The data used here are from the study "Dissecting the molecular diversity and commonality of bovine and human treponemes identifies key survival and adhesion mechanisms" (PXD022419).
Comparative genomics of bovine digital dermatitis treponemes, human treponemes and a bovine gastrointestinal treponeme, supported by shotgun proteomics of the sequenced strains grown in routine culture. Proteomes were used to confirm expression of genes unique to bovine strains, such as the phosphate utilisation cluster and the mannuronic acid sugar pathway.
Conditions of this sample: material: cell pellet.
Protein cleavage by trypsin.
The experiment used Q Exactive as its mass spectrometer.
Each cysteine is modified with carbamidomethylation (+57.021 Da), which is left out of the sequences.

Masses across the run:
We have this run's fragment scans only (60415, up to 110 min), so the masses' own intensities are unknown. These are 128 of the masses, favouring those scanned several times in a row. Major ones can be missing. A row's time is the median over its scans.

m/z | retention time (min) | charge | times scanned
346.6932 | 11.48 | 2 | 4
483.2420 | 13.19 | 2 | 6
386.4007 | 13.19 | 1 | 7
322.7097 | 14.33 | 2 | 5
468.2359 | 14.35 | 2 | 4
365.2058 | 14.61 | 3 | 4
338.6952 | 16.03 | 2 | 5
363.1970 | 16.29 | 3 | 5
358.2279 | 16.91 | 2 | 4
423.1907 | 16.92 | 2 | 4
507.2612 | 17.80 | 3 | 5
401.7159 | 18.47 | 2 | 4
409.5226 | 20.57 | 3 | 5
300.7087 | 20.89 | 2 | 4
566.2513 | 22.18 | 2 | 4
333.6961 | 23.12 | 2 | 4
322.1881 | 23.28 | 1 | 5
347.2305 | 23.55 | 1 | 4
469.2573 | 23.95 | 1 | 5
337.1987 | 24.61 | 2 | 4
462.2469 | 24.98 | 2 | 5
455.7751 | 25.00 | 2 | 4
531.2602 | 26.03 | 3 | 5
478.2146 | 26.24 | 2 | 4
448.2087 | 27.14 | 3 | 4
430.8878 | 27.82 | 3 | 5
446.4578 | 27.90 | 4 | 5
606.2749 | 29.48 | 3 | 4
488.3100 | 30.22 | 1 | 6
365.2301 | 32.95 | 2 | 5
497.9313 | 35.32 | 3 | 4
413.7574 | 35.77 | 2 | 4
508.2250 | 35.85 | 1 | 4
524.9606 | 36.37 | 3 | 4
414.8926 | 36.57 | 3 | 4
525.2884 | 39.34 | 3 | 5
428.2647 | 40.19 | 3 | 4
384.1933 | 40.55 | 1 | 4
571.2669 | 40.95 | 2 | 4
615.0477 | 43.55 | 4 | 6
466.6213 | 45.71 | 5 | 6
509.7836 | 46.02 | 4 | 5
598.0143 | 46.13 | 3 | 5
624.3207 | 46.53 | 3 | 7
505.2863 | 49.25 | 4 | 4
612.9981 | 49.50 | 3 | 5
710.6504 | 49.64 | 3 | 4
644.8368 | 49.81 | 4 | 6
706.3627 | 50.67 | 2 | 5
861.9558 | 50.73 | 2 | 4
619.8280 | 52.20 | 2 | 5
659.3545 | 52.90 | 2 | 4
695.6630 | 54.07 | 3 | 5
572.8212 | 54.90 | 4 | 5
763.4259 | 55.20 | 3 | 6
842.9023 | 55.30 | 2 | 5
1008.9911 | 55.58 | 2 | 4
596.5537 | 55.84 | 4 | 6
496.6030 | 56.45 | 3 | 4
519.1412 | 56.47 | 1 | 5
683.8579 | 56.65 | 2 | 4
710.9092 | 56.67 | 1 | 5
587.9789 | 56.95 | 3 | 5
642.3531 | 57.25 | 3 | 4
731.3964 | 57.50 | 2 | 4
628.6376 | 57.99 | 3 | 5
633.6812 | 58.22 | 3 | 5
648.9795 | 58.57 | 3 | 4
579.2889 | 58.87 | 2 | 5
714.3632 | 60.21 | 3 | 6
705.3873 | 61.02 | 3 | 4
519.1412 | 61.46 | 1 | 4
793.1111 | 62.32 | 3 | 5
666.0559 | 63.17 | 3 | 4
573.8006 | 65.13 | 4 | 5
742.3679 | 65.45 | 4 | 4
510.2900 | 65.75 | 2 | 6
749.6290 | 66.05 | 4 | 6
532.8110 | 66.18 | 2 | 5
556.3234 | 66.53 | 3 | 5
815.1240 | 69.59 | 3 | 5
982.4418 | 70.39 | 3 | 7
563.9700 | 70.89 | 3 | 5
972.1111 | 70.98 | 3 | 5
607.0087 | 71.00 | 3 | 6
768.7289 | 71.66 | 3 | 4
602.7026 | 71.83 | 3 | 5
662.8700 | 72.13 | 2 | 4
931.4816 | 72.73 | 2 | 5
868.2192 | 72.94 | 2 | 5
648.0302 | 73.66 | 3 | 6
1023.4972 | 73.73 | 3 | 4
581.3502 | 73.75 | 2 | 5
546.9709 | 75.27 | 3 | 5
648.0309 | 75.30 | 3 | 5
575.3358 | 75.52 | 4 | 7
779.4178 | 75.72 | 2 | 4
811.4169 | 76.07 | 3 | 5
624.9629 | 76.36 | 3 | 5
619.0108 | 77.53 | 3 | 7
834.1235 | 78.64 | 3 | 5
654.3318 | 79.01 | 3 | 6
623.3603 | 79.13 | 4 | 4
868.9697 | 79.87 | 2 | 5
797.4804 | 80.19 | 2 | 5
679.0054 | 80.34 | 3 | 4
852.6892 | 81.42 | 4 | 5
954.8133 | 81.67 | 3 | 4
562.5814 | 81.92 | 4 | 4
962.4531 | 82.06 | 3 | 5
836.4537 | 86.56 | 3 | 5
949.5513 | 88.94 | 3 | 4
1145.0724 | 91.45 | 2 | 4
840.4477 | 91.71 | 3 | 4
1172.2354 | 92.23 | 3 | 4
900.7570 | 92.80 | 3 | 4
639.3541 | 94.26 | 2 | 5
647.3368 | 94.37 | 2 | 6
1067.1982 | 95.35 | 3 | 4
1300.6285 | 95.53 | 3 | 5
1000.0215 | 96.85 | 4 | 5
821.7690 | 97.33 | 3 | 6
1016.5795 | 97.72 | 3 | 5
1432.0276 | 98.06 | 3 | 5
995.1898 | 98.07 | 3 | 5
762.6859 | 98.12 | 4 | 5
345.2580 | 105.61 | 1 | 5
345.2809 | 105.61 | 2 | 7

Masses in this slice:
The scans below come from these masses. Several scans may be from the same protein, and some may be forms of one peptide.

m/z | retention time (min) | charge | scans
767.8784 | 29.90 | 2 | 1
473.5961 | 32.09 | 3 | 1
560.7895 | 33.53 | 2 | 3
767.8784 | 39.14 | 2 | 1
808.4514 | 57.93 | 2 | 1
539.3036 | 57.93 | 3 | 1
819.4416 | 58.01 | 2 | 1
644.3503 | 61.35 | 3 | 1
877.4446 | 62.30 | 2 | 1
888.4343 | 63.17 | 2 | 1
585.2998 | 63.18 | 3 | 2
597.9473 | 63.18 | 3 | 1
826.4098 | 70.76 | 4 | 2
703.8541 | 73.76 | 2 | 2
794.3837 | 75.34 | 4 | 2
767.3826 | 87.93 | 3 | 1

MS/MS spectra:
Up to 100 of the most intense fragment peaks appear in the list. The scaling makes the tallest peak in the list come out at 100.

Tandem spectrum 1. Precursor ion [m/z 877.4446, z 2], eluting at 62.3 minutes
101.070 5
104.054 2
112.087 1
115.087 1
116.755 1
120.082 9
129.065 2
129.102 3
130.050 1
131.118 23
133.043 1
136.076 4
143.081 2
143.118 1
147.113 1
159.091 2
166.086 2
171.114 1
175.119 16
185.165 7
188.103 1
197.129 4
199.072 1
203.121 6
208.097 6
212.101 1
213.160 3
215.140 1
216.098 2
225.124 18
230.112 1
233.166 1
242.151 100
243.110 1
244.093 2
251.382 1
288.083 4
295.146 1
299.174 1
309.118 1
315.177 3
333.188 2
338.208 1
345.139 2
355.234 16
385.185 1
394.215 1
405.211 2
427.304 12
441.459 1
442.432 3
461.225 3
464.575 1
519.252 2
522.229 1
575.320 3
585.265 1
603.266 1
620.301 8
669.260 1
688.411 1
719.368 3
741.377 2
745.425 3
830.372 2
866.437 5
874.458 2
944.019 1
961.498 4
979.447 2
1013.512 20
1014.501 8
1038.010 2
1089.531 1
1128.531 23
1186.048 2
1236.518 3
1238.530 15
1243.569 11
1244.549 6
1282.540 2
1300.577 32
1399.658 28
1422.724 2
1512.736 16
Putative peptide: IQIVGDDFFVTNTER
Confidence: high
Source protein: Enolase (eno, A0A0B7GTE7, Treponema phagedenis)
Peak labels:
imm. Q 101.07
imm. R-NH3 112.09
imm. F 120.08
y1 175.12
int. IV-CO 185.17
int. TN-CO 188.10
int. IV 213.16
int. TN 216.10
b2-NH3 225.12
b2 242.15
int. GDD 288.08
int. FF 295.15
b3-NH3 338.21
int. NTE 345.14
b3 355.23
int. FFV 394.22
y3 405.21
y4 519.25
y5-NH3 603.27
y5 620.30
y6 719.37
b7 741.38
y7 866.44
y8 1013.51
y9 1128.53
y10 1243.57
y11 1300.58
y12 1399.66
y13 1512.74

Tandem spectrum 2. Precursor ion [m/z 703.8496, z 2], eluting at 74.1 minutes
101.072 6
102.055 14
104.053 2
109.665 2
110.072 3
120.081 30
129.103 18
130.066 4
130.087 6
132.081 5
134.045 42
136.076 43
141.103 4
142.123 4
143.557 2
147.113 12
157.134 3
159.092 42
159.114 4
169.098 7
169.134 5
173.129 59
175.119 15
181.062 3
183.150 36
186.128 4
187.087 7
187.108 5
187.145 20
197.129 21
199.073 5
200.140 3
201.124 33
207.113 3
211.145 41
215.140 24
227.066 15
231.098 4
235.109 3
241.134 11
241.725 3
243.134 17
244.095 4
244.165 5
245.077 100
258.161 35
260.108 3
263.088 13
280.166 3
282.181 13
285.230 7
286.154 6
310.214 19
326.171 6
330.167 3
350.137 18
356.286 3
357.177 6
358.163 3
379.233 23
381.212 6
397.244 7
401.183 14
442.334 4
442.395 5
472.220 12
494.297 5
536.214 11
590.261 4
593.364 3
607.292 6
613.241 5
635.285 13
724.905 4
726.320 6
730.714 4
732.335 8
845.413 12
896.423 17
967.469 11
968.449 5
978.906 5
Putative peptide: WVDAYPIVSIED
Confidence: high
Source protein: Enolase (eno, A0A0B7GTE7, Treponema phagedenis)
Peak labels:
imm. E 102.06
y1 134.05
imm. Y 136.08
imm. W 159.09
y2-H2O 245.08
a2 258.16
y2 263.09
b2 286.15
int. PIV 310.21
int. SIE 330.17
int. DAY 350.14
y3-H2O 358.16
int. PIVS 397.24
b3 401.18
b4 472.22
a5 607.29
b5 635.29
b6 732.34
b7 845.41

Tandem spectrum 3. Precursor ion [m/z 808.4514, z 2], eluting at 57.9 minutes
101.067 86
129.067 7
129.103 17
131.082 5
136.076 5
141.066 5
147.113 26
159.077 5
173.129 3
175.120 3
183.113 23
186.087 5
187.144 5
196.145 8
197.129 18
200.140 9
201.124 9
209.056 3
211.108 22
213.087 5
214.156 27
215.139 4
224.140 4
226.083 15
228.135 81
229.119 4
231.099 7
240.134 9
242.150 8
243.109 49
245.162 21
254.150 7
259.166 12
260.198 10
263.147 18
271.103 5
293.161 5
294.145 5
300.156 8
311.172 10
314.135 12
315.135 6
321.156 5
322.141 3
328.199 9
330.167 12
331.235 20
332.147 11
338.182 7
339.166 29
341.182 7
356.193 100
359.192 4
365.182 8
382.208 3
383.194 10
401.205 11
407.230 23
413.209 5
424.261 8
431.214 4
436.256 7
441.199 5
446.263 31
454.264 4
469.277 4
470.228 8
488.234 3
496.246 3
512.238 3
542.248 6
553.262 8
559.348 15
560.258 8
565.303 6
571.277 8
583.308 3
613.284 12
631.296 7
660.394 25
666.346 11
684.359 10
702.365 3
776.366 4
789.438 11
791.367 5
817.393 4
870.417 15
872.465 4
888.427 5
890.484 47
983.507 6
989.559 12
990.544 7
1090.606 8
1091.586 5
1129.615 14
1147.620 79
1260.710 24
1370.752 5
Putative peptide: LNQIGTVTETIDAIK
Confidence: high
Source protein: Enolase (eno, A0A0B7GTE7, Treponema phagedenis)
Peak labels:
y1-H2O 129.10
int. GT-CO 131.08
int. GT-H2O 141.07
y1 147.11
int. GT 159.08
int. TV-CO 173.13
int. TV-H2O 183.11
int. TI-CO 187.14
int. TI-H2O 197.13
a2 200.14
int. TV 201.12
b2-NH3 211.11
int. TE-H2O 213.09
int. QI-CO 214.16
int. TI 215.14
b2 228.14
int. ID 229.12
int. TE 231.10
int. QI 242.15
int. NQ 243.11
y2 260.20
int. IDA 300.16
int. TET-H2O 314.14
a3 328.20
int. VTE 330.17
y3 331.24
int. TET 332.15
b3-H2O 338.18
b3-NH3 339.17
b3 356.19
int. GTVT 359.19
int. TIDA 401.21
int. TVTE 431.21
y4 446.26
b4 469.28
y5 559.35
y6 660.39
y7 789.44
y8 890.48
y9 989.56
y10 1090.61
y11-H2O 1129.62
y11 1147.62
y12 1260.71
y13-H2O 1370.75

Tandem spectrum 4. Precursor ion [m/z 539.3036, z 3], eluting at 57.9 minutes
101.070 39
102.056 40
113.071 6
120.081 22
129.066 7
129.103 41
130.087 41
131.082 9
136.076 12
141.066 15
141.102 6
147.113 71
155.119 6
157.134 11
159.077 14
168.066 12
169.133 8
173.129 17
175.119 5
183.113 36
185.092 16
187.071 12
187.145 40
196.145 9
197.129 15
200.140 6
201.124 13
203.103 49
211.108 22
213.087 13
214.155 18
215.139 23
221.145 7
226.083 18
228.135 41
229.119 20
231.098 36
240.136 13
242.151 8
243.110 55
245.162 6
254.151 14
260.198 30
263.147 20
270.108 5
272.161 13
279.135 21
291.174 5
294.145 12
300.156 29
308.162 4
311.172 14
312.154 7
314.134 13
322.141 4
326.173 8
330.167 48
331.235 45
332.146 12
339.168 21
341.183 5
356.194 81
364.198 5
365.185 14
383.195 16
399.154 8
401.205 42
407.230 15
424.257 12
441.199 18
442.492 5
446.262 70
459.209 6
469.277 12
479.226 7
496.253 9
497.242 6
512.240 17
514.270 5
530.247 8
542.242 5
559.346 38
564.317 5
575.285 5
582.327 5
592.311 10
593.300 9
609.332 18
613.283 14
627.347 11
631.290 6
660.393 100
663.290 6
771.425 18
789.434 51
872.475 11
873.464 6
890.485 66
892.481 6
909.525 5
The same neutral mass as scan 3, at another charge and at about the same time. Shared peaks include that scan's y1, y2, y3, y4, y5, y6, y7 and y8.
Putative peptide: LNQIGTVTETIDAIK
Confidence: high
Source protein: Enolase (eno, A0A0B7GTE7, Treponema phagedenis)
Peak labels:
imm. Q 101.07
imm. E 102.06
y1-H2O 129.10
y1-NH3 130.09
y1 147.11
a2 200.14
b2-NH3 211.11
b2 228.14
int. IGT-H2O 254.15
y2 260.20
int. IGT 272.16
int. IDA 300.16
int. VTE-H2O 312.15
int. TET-H2O 314.13
int. VTE 330.17
y3 331.24
int. TET 332.15
b3-NH3 339.17
b3 356.19
int. TIDA 401.21
y4 446.26
int. ETID 459.21
b4 469.28
y5 559.35
b6-H2O 609.33
b6 627.35
y6 660.39
y7-H2O 771.43
y7 789.43
y8-H2O 872.48
y8-NH3 873.46
y8 890.49

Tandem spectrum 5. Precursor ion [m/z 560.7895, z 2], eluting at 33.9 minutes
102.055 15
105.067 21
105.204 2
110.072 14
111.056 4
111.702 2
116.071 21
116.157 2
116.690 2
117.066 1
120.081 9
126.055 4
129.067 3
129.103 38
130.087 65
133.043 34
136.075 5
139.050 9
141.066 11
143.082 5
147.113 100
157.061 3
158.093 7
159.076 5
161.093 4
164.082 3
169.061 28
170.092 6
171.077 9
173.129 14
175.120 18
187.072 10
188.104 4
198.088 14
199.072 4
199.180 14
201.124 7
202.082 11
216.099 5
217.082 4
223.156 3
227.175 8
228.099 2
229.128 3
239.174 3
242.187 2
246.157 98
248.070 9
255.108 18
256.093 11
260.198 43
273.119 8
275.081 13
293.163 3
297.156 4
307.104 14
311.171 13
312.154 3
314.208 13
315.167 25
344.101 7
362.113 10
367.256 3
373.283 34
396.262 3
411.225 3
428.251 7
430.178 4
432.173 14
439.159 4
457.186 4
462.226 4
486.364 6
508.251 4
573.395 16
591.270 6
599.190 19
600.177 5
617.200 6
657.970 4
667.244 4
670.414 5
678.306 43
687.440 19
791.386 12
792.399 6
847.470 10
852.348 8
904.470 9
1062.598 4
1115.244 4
Putative peptide: EGSCNSILIK
Confidence: high
Source protein: Enolase (eno, A0A0B7GTE7, Treponema phagedenis)
Peak labels:
a1 102.06
y1-H2O 129.10
y1-NH3 130.09
imm. C(cam) 133.04
y1 147.11
a2 159.08
b2-H2O 169.06
b2 187.07
y2-H2O 242.19
b3-H2O 256.09
y2 260.20
int. NSI-H2O 297.16
int. SIL 314.21
int. NSI 315.17
int. SCN-H2O 344.10
int. SCN 362.11
y3 373.28
int. NSIL 428.25
y4 486.36
y5 573.40
b6-H2O 617.20
y6-NH3 670.41
y6 687.44
y7 847.47

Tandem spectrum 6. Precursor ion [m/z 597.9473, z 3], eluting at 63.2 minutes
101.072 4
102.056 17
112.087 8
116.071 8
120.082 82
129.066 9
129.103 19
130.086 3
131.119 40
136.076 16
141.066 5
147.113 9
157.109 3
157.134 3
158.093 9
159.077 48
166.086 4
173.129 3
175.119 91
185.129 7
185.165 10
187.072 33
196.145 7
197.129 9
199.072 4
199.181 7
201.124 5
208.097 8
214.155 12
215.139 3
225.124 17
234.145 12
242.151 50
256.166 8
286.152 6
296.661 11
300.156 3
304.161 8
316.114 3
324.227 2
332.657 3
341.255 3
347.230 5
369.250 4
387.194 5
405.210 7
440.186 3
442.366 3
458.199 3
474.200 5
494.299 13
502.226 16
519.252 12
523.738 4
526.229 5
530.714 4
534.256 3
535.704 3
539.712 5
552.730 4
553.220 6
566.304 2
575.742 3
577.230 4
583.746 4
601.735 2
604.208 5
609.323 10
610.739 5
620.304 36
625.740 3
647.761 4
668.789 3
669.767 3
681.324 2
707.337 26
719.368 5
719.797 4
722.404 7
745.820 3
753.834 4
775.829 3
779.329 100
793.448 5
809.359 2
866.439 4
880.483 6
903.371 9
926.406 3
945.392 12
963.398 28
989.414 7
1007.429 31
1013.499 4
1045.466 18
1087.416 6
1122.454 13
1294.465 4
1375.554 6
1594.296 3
Relative to scan 1, the neutral mass is about 37.95 Da heavier. The peaks in common include scan 1's b2, y1, y3, y4, y5, y6, y7 and y8. Shifted by that mass: that scan's b7 to 779.33.
Putative peptide: IQIVGDDFFVTNTER, carrying a calcium ion in place of two protons (+37.947 Da) at an undetermined site
Confidence: fairly high
Source protein: Enolase (eno, A0A0B7GTE7, Treponema phagedenis)
Peak labels:
imm. Q 101.07
imm. E 102.06
imm. R-NH3 112.09
imm. F 120.08
y1-H2O 157.11
y1-NH3 158.09
int. VT-CO 173.13
y1 175.12
int. VT 201.12
a2 214.16
b2-NH3 225.12
b2 242.15
y2-H2O 286.15
y2 304.16
y3-H2O 387.19
y3 405.21
b5-NH3 494.30
y4-NH3 502.23
y4 519.25
y9(2+) 583.75
b6-NH3 609.32
y5 620.30
y11(2+) 669.77
y6 719.37
b7 779.33
y7 866.44
b8 926.41
y8 1013.50

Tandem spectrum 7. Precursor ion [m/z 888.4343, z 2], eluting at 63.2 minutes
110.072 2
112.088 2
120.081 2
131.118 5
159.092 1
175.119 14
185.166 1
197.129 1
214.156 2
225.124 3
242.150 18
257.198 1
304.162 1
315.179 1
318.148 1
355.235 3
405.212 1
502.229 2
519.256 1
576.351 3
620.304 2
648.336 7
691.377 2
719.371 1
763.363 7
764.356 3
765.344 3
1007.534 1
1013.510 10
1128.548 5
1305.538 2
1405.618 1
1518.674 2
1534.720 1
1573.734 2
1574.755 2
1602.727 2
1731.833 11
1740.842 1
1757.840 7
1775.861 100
Against scan 1, the neutral mass is about 21.98 Da heavier. The peaks in common include that scan's b3, y1, y3, y4, y5, y6, y8 and y9. Moved by the same mass: that scan's b7 to 763.36, y13 to 1534.72.
Putative peptide: IQIVGDDFFVTNTER, carrying a sodium ion in place of a proton (+21.982 Da) at an undetermined site
Confidence: fairly high
Source protein: Enolase (eno, A0A0B7GTE7, Treponema phagedenis)
Peak labels:
imm. R-NH3 112.09
imm. F 120.08
y1 175.12
a2 214.16
b2-NH3 225.12
b2 242.15
y2 304.16
b3 355.24
y3 405.21
y4-NH3 502.23
y4 519.26
y5 620.30
b6 648.34
y6 719.37
b7 763.36
y8 1013.51
y9 1128.55
y11-NH3 1305.54
y13 1534.72
p 1775.86

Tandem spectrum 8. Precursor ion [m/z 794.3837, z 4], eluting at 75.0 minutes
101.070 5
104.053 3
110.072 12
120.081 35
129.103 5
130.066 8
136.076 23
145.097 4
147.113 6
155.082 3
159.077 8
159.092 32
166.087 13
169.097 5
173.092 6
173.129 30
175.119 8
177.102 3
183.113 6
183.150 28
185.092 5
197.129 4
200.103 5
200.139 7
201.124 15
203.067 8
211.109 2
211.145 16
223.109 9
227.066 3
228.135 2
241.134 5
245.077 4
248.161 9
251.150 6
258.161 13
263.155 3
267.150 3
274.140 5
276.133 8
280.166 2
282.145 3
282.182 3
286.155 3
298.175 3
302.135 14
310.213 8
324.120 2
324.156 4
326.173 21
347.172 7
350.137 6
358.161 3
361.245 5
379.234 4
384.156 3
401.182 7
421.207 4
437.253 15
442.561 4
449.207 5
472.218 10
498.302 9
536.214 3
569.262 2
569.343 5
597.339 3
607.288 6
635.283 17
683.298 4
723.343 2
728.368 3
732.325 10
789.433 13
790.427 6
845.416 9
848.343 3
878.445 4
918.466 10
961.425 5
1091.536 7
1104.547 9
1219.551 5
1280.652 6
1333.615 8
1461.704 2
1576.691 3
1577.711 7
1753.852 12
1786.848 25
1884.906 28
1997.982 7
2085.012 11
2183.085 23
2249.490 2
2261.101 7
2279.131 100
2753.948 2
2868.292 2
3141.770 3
Against scan 2, the neutral mass is about 1767.82 Da heavier. Shared peaks include scan 2's b2, b3, b4, b5, b6 and b7.
Putative peptide: WVDAYPIVSIEDPLDQNDWEGYAHITK
Confidence: high
Source protein: Enolase (eno, A0A0B7GTE7, Treponema phagedenis)
Peak labels:
imm. Q 101.07
imm. H 110.07
y1-H2O 129.10
imm. Y 136.08
y1 147.11
imm. W 159.09
y2 248.16
a2 258.16
b2 286.16
int. PIV 310.21
int. DPL 326.17
int. DAY 350.14
int. IED 358.16
y3 361.25
b3 401.18
b4 472.22
y4 498.30
int. WEGY 536.21
y5 569.34
a5 607.29
b5 635.28
int. PLDQND 683.30
b6 732.33
y7 789.43
b7 845.42
y8 918.47
y9 1104.55
y10 1219.55
y11 1333.62
y12 1461.70
y13 1576.69
y15 1786.85
Probable co-eluting peptide: SDVFFQAVPPSIMSALSDTDRDKLDVYR, charge 4, m/z 793.90; its peaks: y1 175.12, b2 203.07, b3 302.14, y3 437.25, b4 449.21, y10 1280.65, y16 1884.91, y20 2279.13

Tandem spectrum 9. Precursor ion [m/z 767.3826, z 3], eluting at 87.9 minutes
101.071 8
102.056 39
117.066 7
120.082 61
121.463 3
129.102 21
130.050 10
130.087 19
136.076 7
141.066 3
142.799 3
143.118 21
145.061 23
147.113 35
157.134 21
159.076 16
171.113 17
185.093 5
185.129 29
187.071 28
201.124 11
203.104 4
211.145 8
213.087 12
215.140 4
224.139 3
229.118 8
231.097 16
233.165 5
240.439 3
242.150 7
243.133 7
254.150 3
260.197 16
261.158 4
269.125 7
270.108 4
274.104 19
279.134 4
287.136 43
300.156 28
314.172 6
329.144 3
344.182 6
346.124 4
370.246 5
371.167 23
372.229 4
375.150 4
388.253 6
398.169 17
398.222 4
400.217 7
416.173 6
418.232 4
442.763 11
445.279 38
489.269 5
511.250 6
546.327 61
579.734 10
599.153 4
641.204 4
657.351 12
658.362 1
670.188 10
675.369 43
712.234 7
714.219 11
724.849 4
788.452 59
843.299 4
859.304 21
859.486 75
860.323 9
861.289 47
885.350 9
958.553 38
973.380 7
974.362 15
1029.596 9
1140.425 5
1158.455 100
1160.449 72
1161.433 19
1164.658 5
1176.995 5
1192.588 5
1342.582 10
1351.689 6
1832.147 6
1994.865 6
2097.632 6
Putative peptide: SGETEDAFIADLAVALETGQIK and a sodium ion in place of a proton (+21.982 Da), position not fixed by the fragments
Confidence: fairly high
Source protein: Enolase (eno, A0A0B7GTE7, Treponema phagedenis)
Peak labels:
imm. Q 101.07
imm. E 102.06
a2 117.07
imm. F 120.08
y1-H2O 129.10
y1-NH3 130.09
int. TG-H2O 141.07
int. AV-CO 143.12
b2 145.06
y1 147.11
int. IA-CO 157.13
int. TG 159.08
int. AV 171.11
int. IA 185.13
int. GE 187.07
int. DL-CO 201.12
int. ET-CO 203.10
int. ET-H2O 213.09
int. LE-CO 215.14
int. DL 229.12
int. ET 231.10
int. FI-CO 233.17
int. QI 242.15
int. LE 243.13
y2 260.20
int. FI 261.16
int. TGQ-H2O 269.13
b3 274.10
int. TGQ 287.14
int. IAD 300.16
int. ALE 314.17
int. LET 344.18
y3-H2O 370.25
b4 375.15
y3 388.25
int. TGQI 400.22
y4 445.28
y5 546.33
b6 641.20
y6-H2O 657.35
y6 675.37
b7 712.23
y7 788.45
b8 859.30
y8 859.49
y9 958.55
y10 1029.60
b11 1158.46
b13 1342.58

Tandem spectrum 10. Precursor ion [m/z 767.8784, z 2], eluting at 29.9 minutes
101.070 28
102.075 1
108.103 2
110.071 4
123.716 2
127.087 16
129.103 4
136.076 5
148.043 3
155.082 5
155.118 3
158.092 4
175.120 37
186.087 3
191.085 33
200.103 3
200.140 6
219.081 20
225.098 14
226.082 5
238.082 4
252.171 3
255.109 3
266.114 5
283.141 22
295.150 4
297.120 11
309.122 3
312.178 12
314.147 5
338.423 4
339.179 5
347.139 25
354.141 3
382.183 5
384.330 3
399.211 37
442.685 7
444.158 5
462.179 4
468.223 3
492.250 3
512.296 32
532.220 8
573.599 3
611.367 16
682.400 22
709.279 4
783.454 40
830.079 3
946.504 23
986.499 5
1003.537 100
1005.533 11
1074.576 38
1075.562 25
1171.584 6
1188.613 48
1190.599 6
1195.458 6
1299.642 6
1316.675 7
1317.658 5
Putative peptide: M(ox)AQNAGYTAVISHR
Confidence: high
Source protein: Enolase (eno, A0A0B7GTE7, Treponema phagedenis)
Peak labels:
imm. Q 101.07
imm. H 110.07
imm. Y 136.08
b2-CH4SO 155.08
y1-NH3 158.09
y1 175.12
int. NA 186.09
a2 191.09
int. AQ 200.10
b2 219.08
int. SH 225.10
b3-CH4SO 283.14
y2-NH3 295.15
y2 312.18
int. AQN 314.15
b3 347.14
y3-NH3 382.18
y3 399.21
b4-NH3 444.16
b5-CH4SO 468.22
y4 512.30
b5 532.22
y5 611.37
y6 682.40
y7 783.45
y8 946.50
y9-NH3 986.50
y9 1003.54
y10 1074.58
y11-NH3 1171.58
y11 1188.61
y12-NH3 1299.64
y12 1316.68

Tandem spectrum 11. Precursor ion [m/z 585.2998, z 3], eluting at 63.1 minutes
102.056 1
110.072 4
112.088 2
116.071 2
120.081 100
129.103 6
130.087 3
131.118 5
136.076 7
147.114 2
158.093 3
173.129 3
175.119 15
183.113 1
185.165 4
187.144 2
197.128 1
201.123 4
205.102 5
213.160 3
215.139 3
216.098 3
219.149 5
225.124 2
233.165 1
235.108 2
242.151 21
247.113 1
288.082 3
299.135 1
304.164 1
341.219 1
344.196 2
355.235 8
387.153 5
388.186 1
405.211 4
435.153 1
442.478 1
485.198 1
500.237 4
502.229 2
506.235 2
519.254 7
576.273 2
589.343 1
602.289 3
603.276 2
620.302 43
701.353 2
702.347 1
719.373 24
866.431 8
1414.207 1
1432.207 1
The same neutral mass as scan 1, at another charge. Shared peaks include that scan's b2, b3, y1, y3, y4, y5 and y6.
Putative peptide: IQIVGDDFFVTNTER
Confidence: high
Source protein: Enolase (eno, A0A0B7GTE7, Treponema phagedenis)
Peak labels:
imm. E 102.06
imm. R-NH3 112.09
imm. F 120.08
y1-NH3 158.09
int. VT-CO 173.13
y1 175.12
int. VT-H2O 183.11
int. IV-CO 185.17
int. VT 201.12
int. IV 213.16
int. TN 216.10
b2-NH3 225.12
b2 242.15
int. GDD 288.08
y2 304.16
int. QIV 341.22
b3 355.24
int. VGDD 387.15
y3-NH3 388.19
y3 405.21
int. GDDF 435.15
y4-NH3 502.23
y4 519.25
y5-H2O 602.29
y5-NH3 603.28
y5 620.30
y6-NH3 702.35
y6 719.37

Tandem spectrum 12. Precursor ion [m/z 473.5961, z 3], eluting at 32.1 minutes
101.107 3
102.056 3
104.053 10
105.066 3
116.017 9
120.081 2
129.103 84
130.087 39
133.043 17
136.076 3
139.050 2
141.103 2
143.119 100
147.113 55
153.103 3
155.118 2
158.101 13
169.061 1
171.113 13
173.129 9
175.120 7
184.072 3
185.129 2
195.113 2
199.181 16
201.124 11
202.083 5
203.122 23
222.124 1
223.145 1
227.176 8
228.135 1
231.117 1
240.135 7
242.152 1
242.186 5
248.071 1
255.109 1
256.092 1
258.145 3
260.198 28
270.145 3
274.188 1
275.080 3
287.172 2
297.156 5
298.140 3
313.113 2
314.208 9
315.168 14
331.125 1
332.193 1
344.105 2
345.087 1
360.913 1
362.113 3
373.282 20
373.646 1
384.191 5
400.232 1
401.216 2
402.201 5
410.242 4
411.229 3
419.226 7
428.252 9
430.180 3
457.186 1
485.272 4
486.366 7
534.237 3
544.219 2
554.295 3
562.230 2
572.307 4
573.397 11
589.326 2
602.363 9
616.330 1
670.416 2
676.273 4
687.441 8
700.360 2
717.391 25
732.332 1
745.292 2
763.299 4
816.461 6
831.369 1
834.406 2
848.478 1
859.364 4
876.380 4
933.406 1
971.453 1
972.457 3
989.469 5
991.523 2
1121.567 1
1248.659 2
Compared with scan 5, the neutral mass is about 298.20 Da heavier. Recurring here: that scan's y1, y2, y3, y4, y5 and y6. Shifted by that mass: that scan's b2 to 485.27 (b5 here).
Putative peptide: GIKEGSCNSILIK
Confidence: high
Source protein: Enolase (eno, A0A0B7GTE7, Treponema phagedenis)
Peak labels:
imm. K 101.11
imm. E 102.06
y1-H2O 129.10
y1-NH3 130.09
imm. C(cam) 133.04
b3-H2O(2+) 141.10
a2 143.12
y1 147.11
b2-H2O 153.10
b2 171.11
int. SI-CO 173.13
int. NS-H2O 184.07
int. IL-CO 199.18
int. SI 201.12
int. NS 202.08
int. IL 227.18
int. KE-H2O 240.14
y2-H2O 242.19
int. SC 248.07
int. KE 258.15
y2 260.20
int. CN 275.08
int. KEG-H2O 297.16
int. SIL 314.21
int. KEG 315.17
int. SCN-H2O 344.11
int. SCN 362.11
y3 373.28
int. KEGS 402.20
b4-H2O 410.24
b4-NH3 411.23
b4 428.25
b5 485.27
y4 486.37
b6-H2O 554.30
b6 572.31
y5 573.40
y11-NH3(2+) 616.33
y6-NH3 670.42
y6 687.44
b7 732.33
b9 933.41
y9 991.52
y11 1248.66

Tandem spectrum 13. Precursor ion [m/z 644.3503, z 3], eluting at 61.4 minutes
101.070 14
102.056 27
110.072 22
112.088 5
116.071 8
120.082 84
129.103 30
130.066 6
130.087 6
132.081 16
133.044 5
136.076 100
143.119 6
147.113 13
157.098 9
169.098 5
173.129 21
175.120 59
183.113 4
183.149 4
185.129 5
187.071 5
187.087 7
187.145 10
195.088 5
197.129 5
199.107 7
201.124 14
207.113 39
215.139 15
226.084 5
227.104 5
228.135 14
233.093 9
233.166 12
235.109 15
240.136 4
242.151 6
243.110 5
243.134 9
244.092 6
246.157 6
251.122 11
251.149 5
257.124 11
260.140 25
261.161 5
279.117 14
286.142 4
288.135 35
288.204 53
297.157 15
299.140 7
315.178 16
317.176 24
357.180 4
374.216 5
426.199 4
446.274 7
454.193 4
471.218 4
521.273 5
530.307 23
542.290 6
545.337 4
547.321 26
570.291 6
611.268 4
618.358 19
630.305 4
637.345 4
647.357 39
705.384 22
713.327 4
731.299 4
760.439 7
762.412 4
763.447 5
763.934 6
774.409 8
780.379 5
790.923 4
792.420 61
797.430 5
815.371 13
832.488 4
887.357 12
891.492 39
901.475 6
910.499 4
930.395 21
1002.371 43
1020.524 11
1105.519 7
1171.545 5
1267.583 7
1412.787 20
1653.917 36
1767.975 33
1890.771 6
Putative peptide: VGANEVLNIEVSSATSLAR at M+1
Confidence: fairly high
Source protein: TrkA N-terminal domain protein (FUT82_11410, A0A0B7GW98, Treponema phagedenis)
Peak labels:
imm. E 102.06
imm. R-NH3 112.09
a2 129.10
b2 157.10
y1 175.12
b3 228.14
int. GAN 243.11
y2 246.16
int. NIE 357.18
y4 446.27
b5-NH3 454.19
b5 471.22
y5 547.32
b6 570.29
y6 618.36
y7 705.38
y8-H2O 774.41
y8 792.42
y9 891.49
b9 910.50
y10 1020.52
Probable co-eluting peptide: YNQLIRIEEELGVQAR, charge 3, m/z 644.35; its peaks: y3 374.22, y5 530.31, y8 901.48, y12 1412.79, y15 1767.98

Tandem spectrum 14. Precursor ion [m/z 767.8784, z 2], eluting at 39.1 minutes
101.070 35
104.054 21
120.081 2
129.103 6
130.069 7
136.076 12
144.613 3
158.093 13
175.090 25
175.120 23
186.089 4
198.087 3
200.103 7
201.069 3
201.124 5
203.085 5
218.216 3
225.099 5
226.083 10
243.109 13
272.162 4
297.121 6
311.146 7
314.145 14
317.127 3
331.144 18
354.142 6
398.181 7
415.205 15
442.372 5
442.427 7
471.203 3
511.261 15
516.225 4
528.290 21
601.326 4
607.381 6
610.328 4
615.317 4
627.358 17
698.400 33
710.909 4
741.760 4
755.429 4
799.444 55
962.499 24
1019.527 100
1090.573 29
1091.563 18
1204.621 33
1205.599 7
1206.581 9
Putative peptide: MAQNAGYTAVISH(ox)R
Confidence: medium
Source protein: Enolase (eno, A0A0B7GTE7, Treponema phagedenis), if the peptide is right
Peak labels:
imm. Q 101.07
imm. M 104.05
imm. Y 136.08
y1-NH3 158.09
a2 175.09
y1 175.12
int. NA 186.09
int. AQ 200.10
int. IS 201.12
b2 203.09
int. QN 243.11
int. TAV 272.16
y2-NH3 311.15
int. AQN 314.15
b3 331.14
y3-NH3 398.18
y3 415.21
y4-NH3 511.26
b5 516.23
y4 528.29
y5-NH3 610.33
y5 627.36
y6 698.40
y7 799.44
y8 962.50
y9 1019.53
y10 1090.57
y11 1204.62

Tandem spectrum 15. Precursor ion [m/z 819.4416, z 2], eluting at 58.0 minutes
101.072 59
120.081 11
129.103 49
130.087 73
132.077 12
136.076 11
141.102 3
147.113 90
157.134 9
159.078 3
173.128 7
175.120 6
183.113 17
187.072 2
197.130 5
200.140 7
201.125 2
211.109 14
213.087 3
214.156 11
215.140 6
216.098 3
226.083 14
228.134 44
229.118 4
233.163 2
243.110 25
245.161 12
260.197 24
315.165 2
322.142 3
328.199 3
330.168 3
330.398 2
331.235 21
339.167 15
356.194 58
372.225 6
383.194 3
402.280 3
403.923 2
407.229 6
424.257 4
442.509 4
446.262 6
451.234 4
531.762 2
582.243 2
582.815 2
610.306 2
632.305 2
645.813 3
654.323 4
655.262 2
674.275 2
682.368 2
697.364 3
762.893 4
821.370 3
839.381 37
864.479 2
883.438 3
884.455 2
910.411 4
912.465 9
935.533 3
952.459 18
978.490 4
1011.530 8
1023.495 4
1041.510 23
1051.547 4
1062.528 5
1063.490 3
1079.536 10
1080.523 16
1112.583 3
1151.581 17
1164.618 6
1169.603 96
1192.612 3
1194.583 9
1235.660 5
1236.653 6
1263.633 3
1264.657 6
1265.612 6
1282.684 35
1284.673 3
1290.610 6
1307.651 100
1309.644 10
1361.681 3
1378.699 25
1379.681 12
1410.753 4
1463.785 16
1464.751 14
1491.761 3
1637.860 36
Relative to scan 4, this peptide measures about 21.98 Da heavier. Recurring here: that scan's b2, b3, y1, y2, y3 and y4. Moved by the same mass: scan 4's y8 to 912.47.
Putative peptide: LNQIGTVTETIDAIK, carrying a sodium ion in place of a proton (+21.982 Da) at an undetermined site
Confidence: fairly high
Source protein: Enolase (eno, A0A0B7GTE7, Treponema phagedenis)
Peak labels:
imm. Q 101.07
y1-H2O 129.10
y1-NH3 130.09
y1 147.11
int. GT 159.08
int. TV-CO 173.13
int. TV-H2O 183.11
int. DA 187.07
int. TI-H2O 197.13
a2 200.14
int. TV 201.13
b2-NH3 211.11
int. TI 215.14
b2 228.13
int. ID 229.12
int. NQ 243.11
y2 260.20
a3 328.20
int. TID 330.17
y3 331.24
b3-NH3 339.17
b3 356.19
y4 446.26
y13-NH3(2+) 697.36
y14(2+) 762.89
y8 912.47
b9 978.49
y9 1011.53
a10 1051.55
b10 1079.54
y10 1112.58
y11-H2O 1151.58
a11 1164.62
y11 1169.60
b11 1192.61
y12 1282.68
b12-NH3 1290.61
b12 1307.65
b13 1378.70
y13 1410.75
b14 1491.76

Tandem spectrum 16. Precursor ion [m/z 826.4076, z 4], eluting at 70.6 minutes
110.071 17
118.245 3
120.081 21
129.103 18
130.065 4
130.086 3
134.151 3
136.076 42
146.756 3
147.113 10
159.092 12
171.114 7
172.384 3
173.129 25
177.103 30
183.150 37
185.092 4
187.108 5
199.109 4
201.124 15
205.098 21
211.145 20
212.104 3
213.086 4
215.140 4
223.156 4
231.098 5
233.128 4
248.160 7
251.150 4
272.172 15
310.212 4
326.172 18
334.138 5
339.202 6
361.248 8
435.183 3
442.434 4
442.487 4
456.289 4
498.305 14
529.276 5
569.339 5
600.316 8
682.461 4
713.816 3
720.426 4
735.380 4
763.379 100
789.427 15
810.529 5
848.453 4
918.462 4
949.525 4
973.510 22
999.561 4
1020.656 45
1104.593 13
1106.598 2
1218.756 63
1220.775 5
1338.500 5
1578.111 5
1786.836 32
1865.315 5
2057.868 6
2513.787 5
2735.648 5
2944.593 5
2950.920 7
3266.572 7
Relative to scan 8, this peptide measures about 128.10 Da heavier. Recurring here: that scan's y1, y2, y3, y4, y5, y7, y8 and y15. Shifted by that mass: scan 8's b3 to 529.28 (b4 here), b4 to 600.32 (b5 here), b5 to 763.38 (b6 here), b7 to 973.51 (b8 here).
Putative peptide: KWVDAYPIVSIEDPLDQNDWEGYAHITK
Confidence: fairly high
Source protein: Enolase (eno, A0A0B7GTE7, Treponema phagedenis)
Peak labels:
imm. H 110.07
y1-H2O 129.10
y1-NH3 130.09
imm. Y 136.08
y1 147.11
imm. W 159.09
y2 248.16
int. PIV 310.21
int. DPL 326.17
y3 361.25
y4 498.31
b4 529.28
y5 569.34
b5 600.32
a6 735.38
b6 763.38
y7 789.43
y8 918.46
b8 973.51
y15 1786.84
Probable co-eluting peptide: GFETPTPIQILAIPR, charge 2, m/z 826.98; its peaks: b2 205.10, y2 272.17, b3 334.14, y6 682.46, y9 1020.66, y11 1218.76

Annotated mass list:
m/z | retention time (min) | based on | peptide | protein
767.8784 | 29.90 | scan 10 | M(ox)AQNAGYTAVISHR | eno
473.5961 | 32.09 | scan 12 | GIKEGSCNSILIK | eno
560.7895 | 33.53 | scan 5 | EGSCNSILIK | eno
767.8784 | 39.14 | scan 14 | MAQNAGYTAVISH(ox)R (uncertain) | eno, if the peptide is right
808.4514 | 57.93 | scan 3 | LNQIGTVTETIDAIK | eno
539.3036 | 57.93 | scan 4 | LNQIGTVTETIDAIK | eno
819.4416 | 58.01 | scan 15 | LNQIGTVTETIDAIK and a sodium ion in place of a proton (+21.982 Da), position not fixed by the fragments | eno
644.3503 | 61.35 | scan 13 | VGANEVLNIEVSSATSLAR at M+1 | TrkA N-terminal domain protein (A0A0B7GW98)
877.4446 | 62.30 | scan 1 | IQIVGDDFFVTNTER | eno
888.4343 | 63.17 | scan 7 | IQIVGDDFFVTNTER with a sodium ion in place of a proton (+21.982 Da) (unlocalised) | eno
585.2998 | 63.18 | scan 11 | IQIVGDDFFVTNTER | eno
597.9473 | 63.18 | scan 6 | IQIVGDDFFVTNTER, carrying a calcium ion in place of two protons (+37.947 Da) at an undetermined site | eno
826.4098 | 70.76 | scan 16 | KWVDAYPIVSIEDPLDQNDWEGYAHITK | eno
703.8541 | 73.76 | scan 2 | WVDAYPIVSIED | eno
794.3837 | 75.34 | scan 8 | WVDAYPIVSIEDPLDQNDWEGYAHITK | eno
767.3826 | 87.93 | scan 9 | SGETEDAFIADLAVALETGQIK plus a sodium ion in place of a proton (+21.982 Da), site not determined | eno

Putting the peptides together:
- Scans 1, 2, 3, 4, 5, 6, 7, 8, 9, 10, 11, 12, 15 and 16: 9 peptides of Enolase (eno, A0A0B7GTE7, Treponema phagedenis). These scans cover residues 278-305, 311-325 and 329-392 of its 432 residues. Scan 14 may belong here too.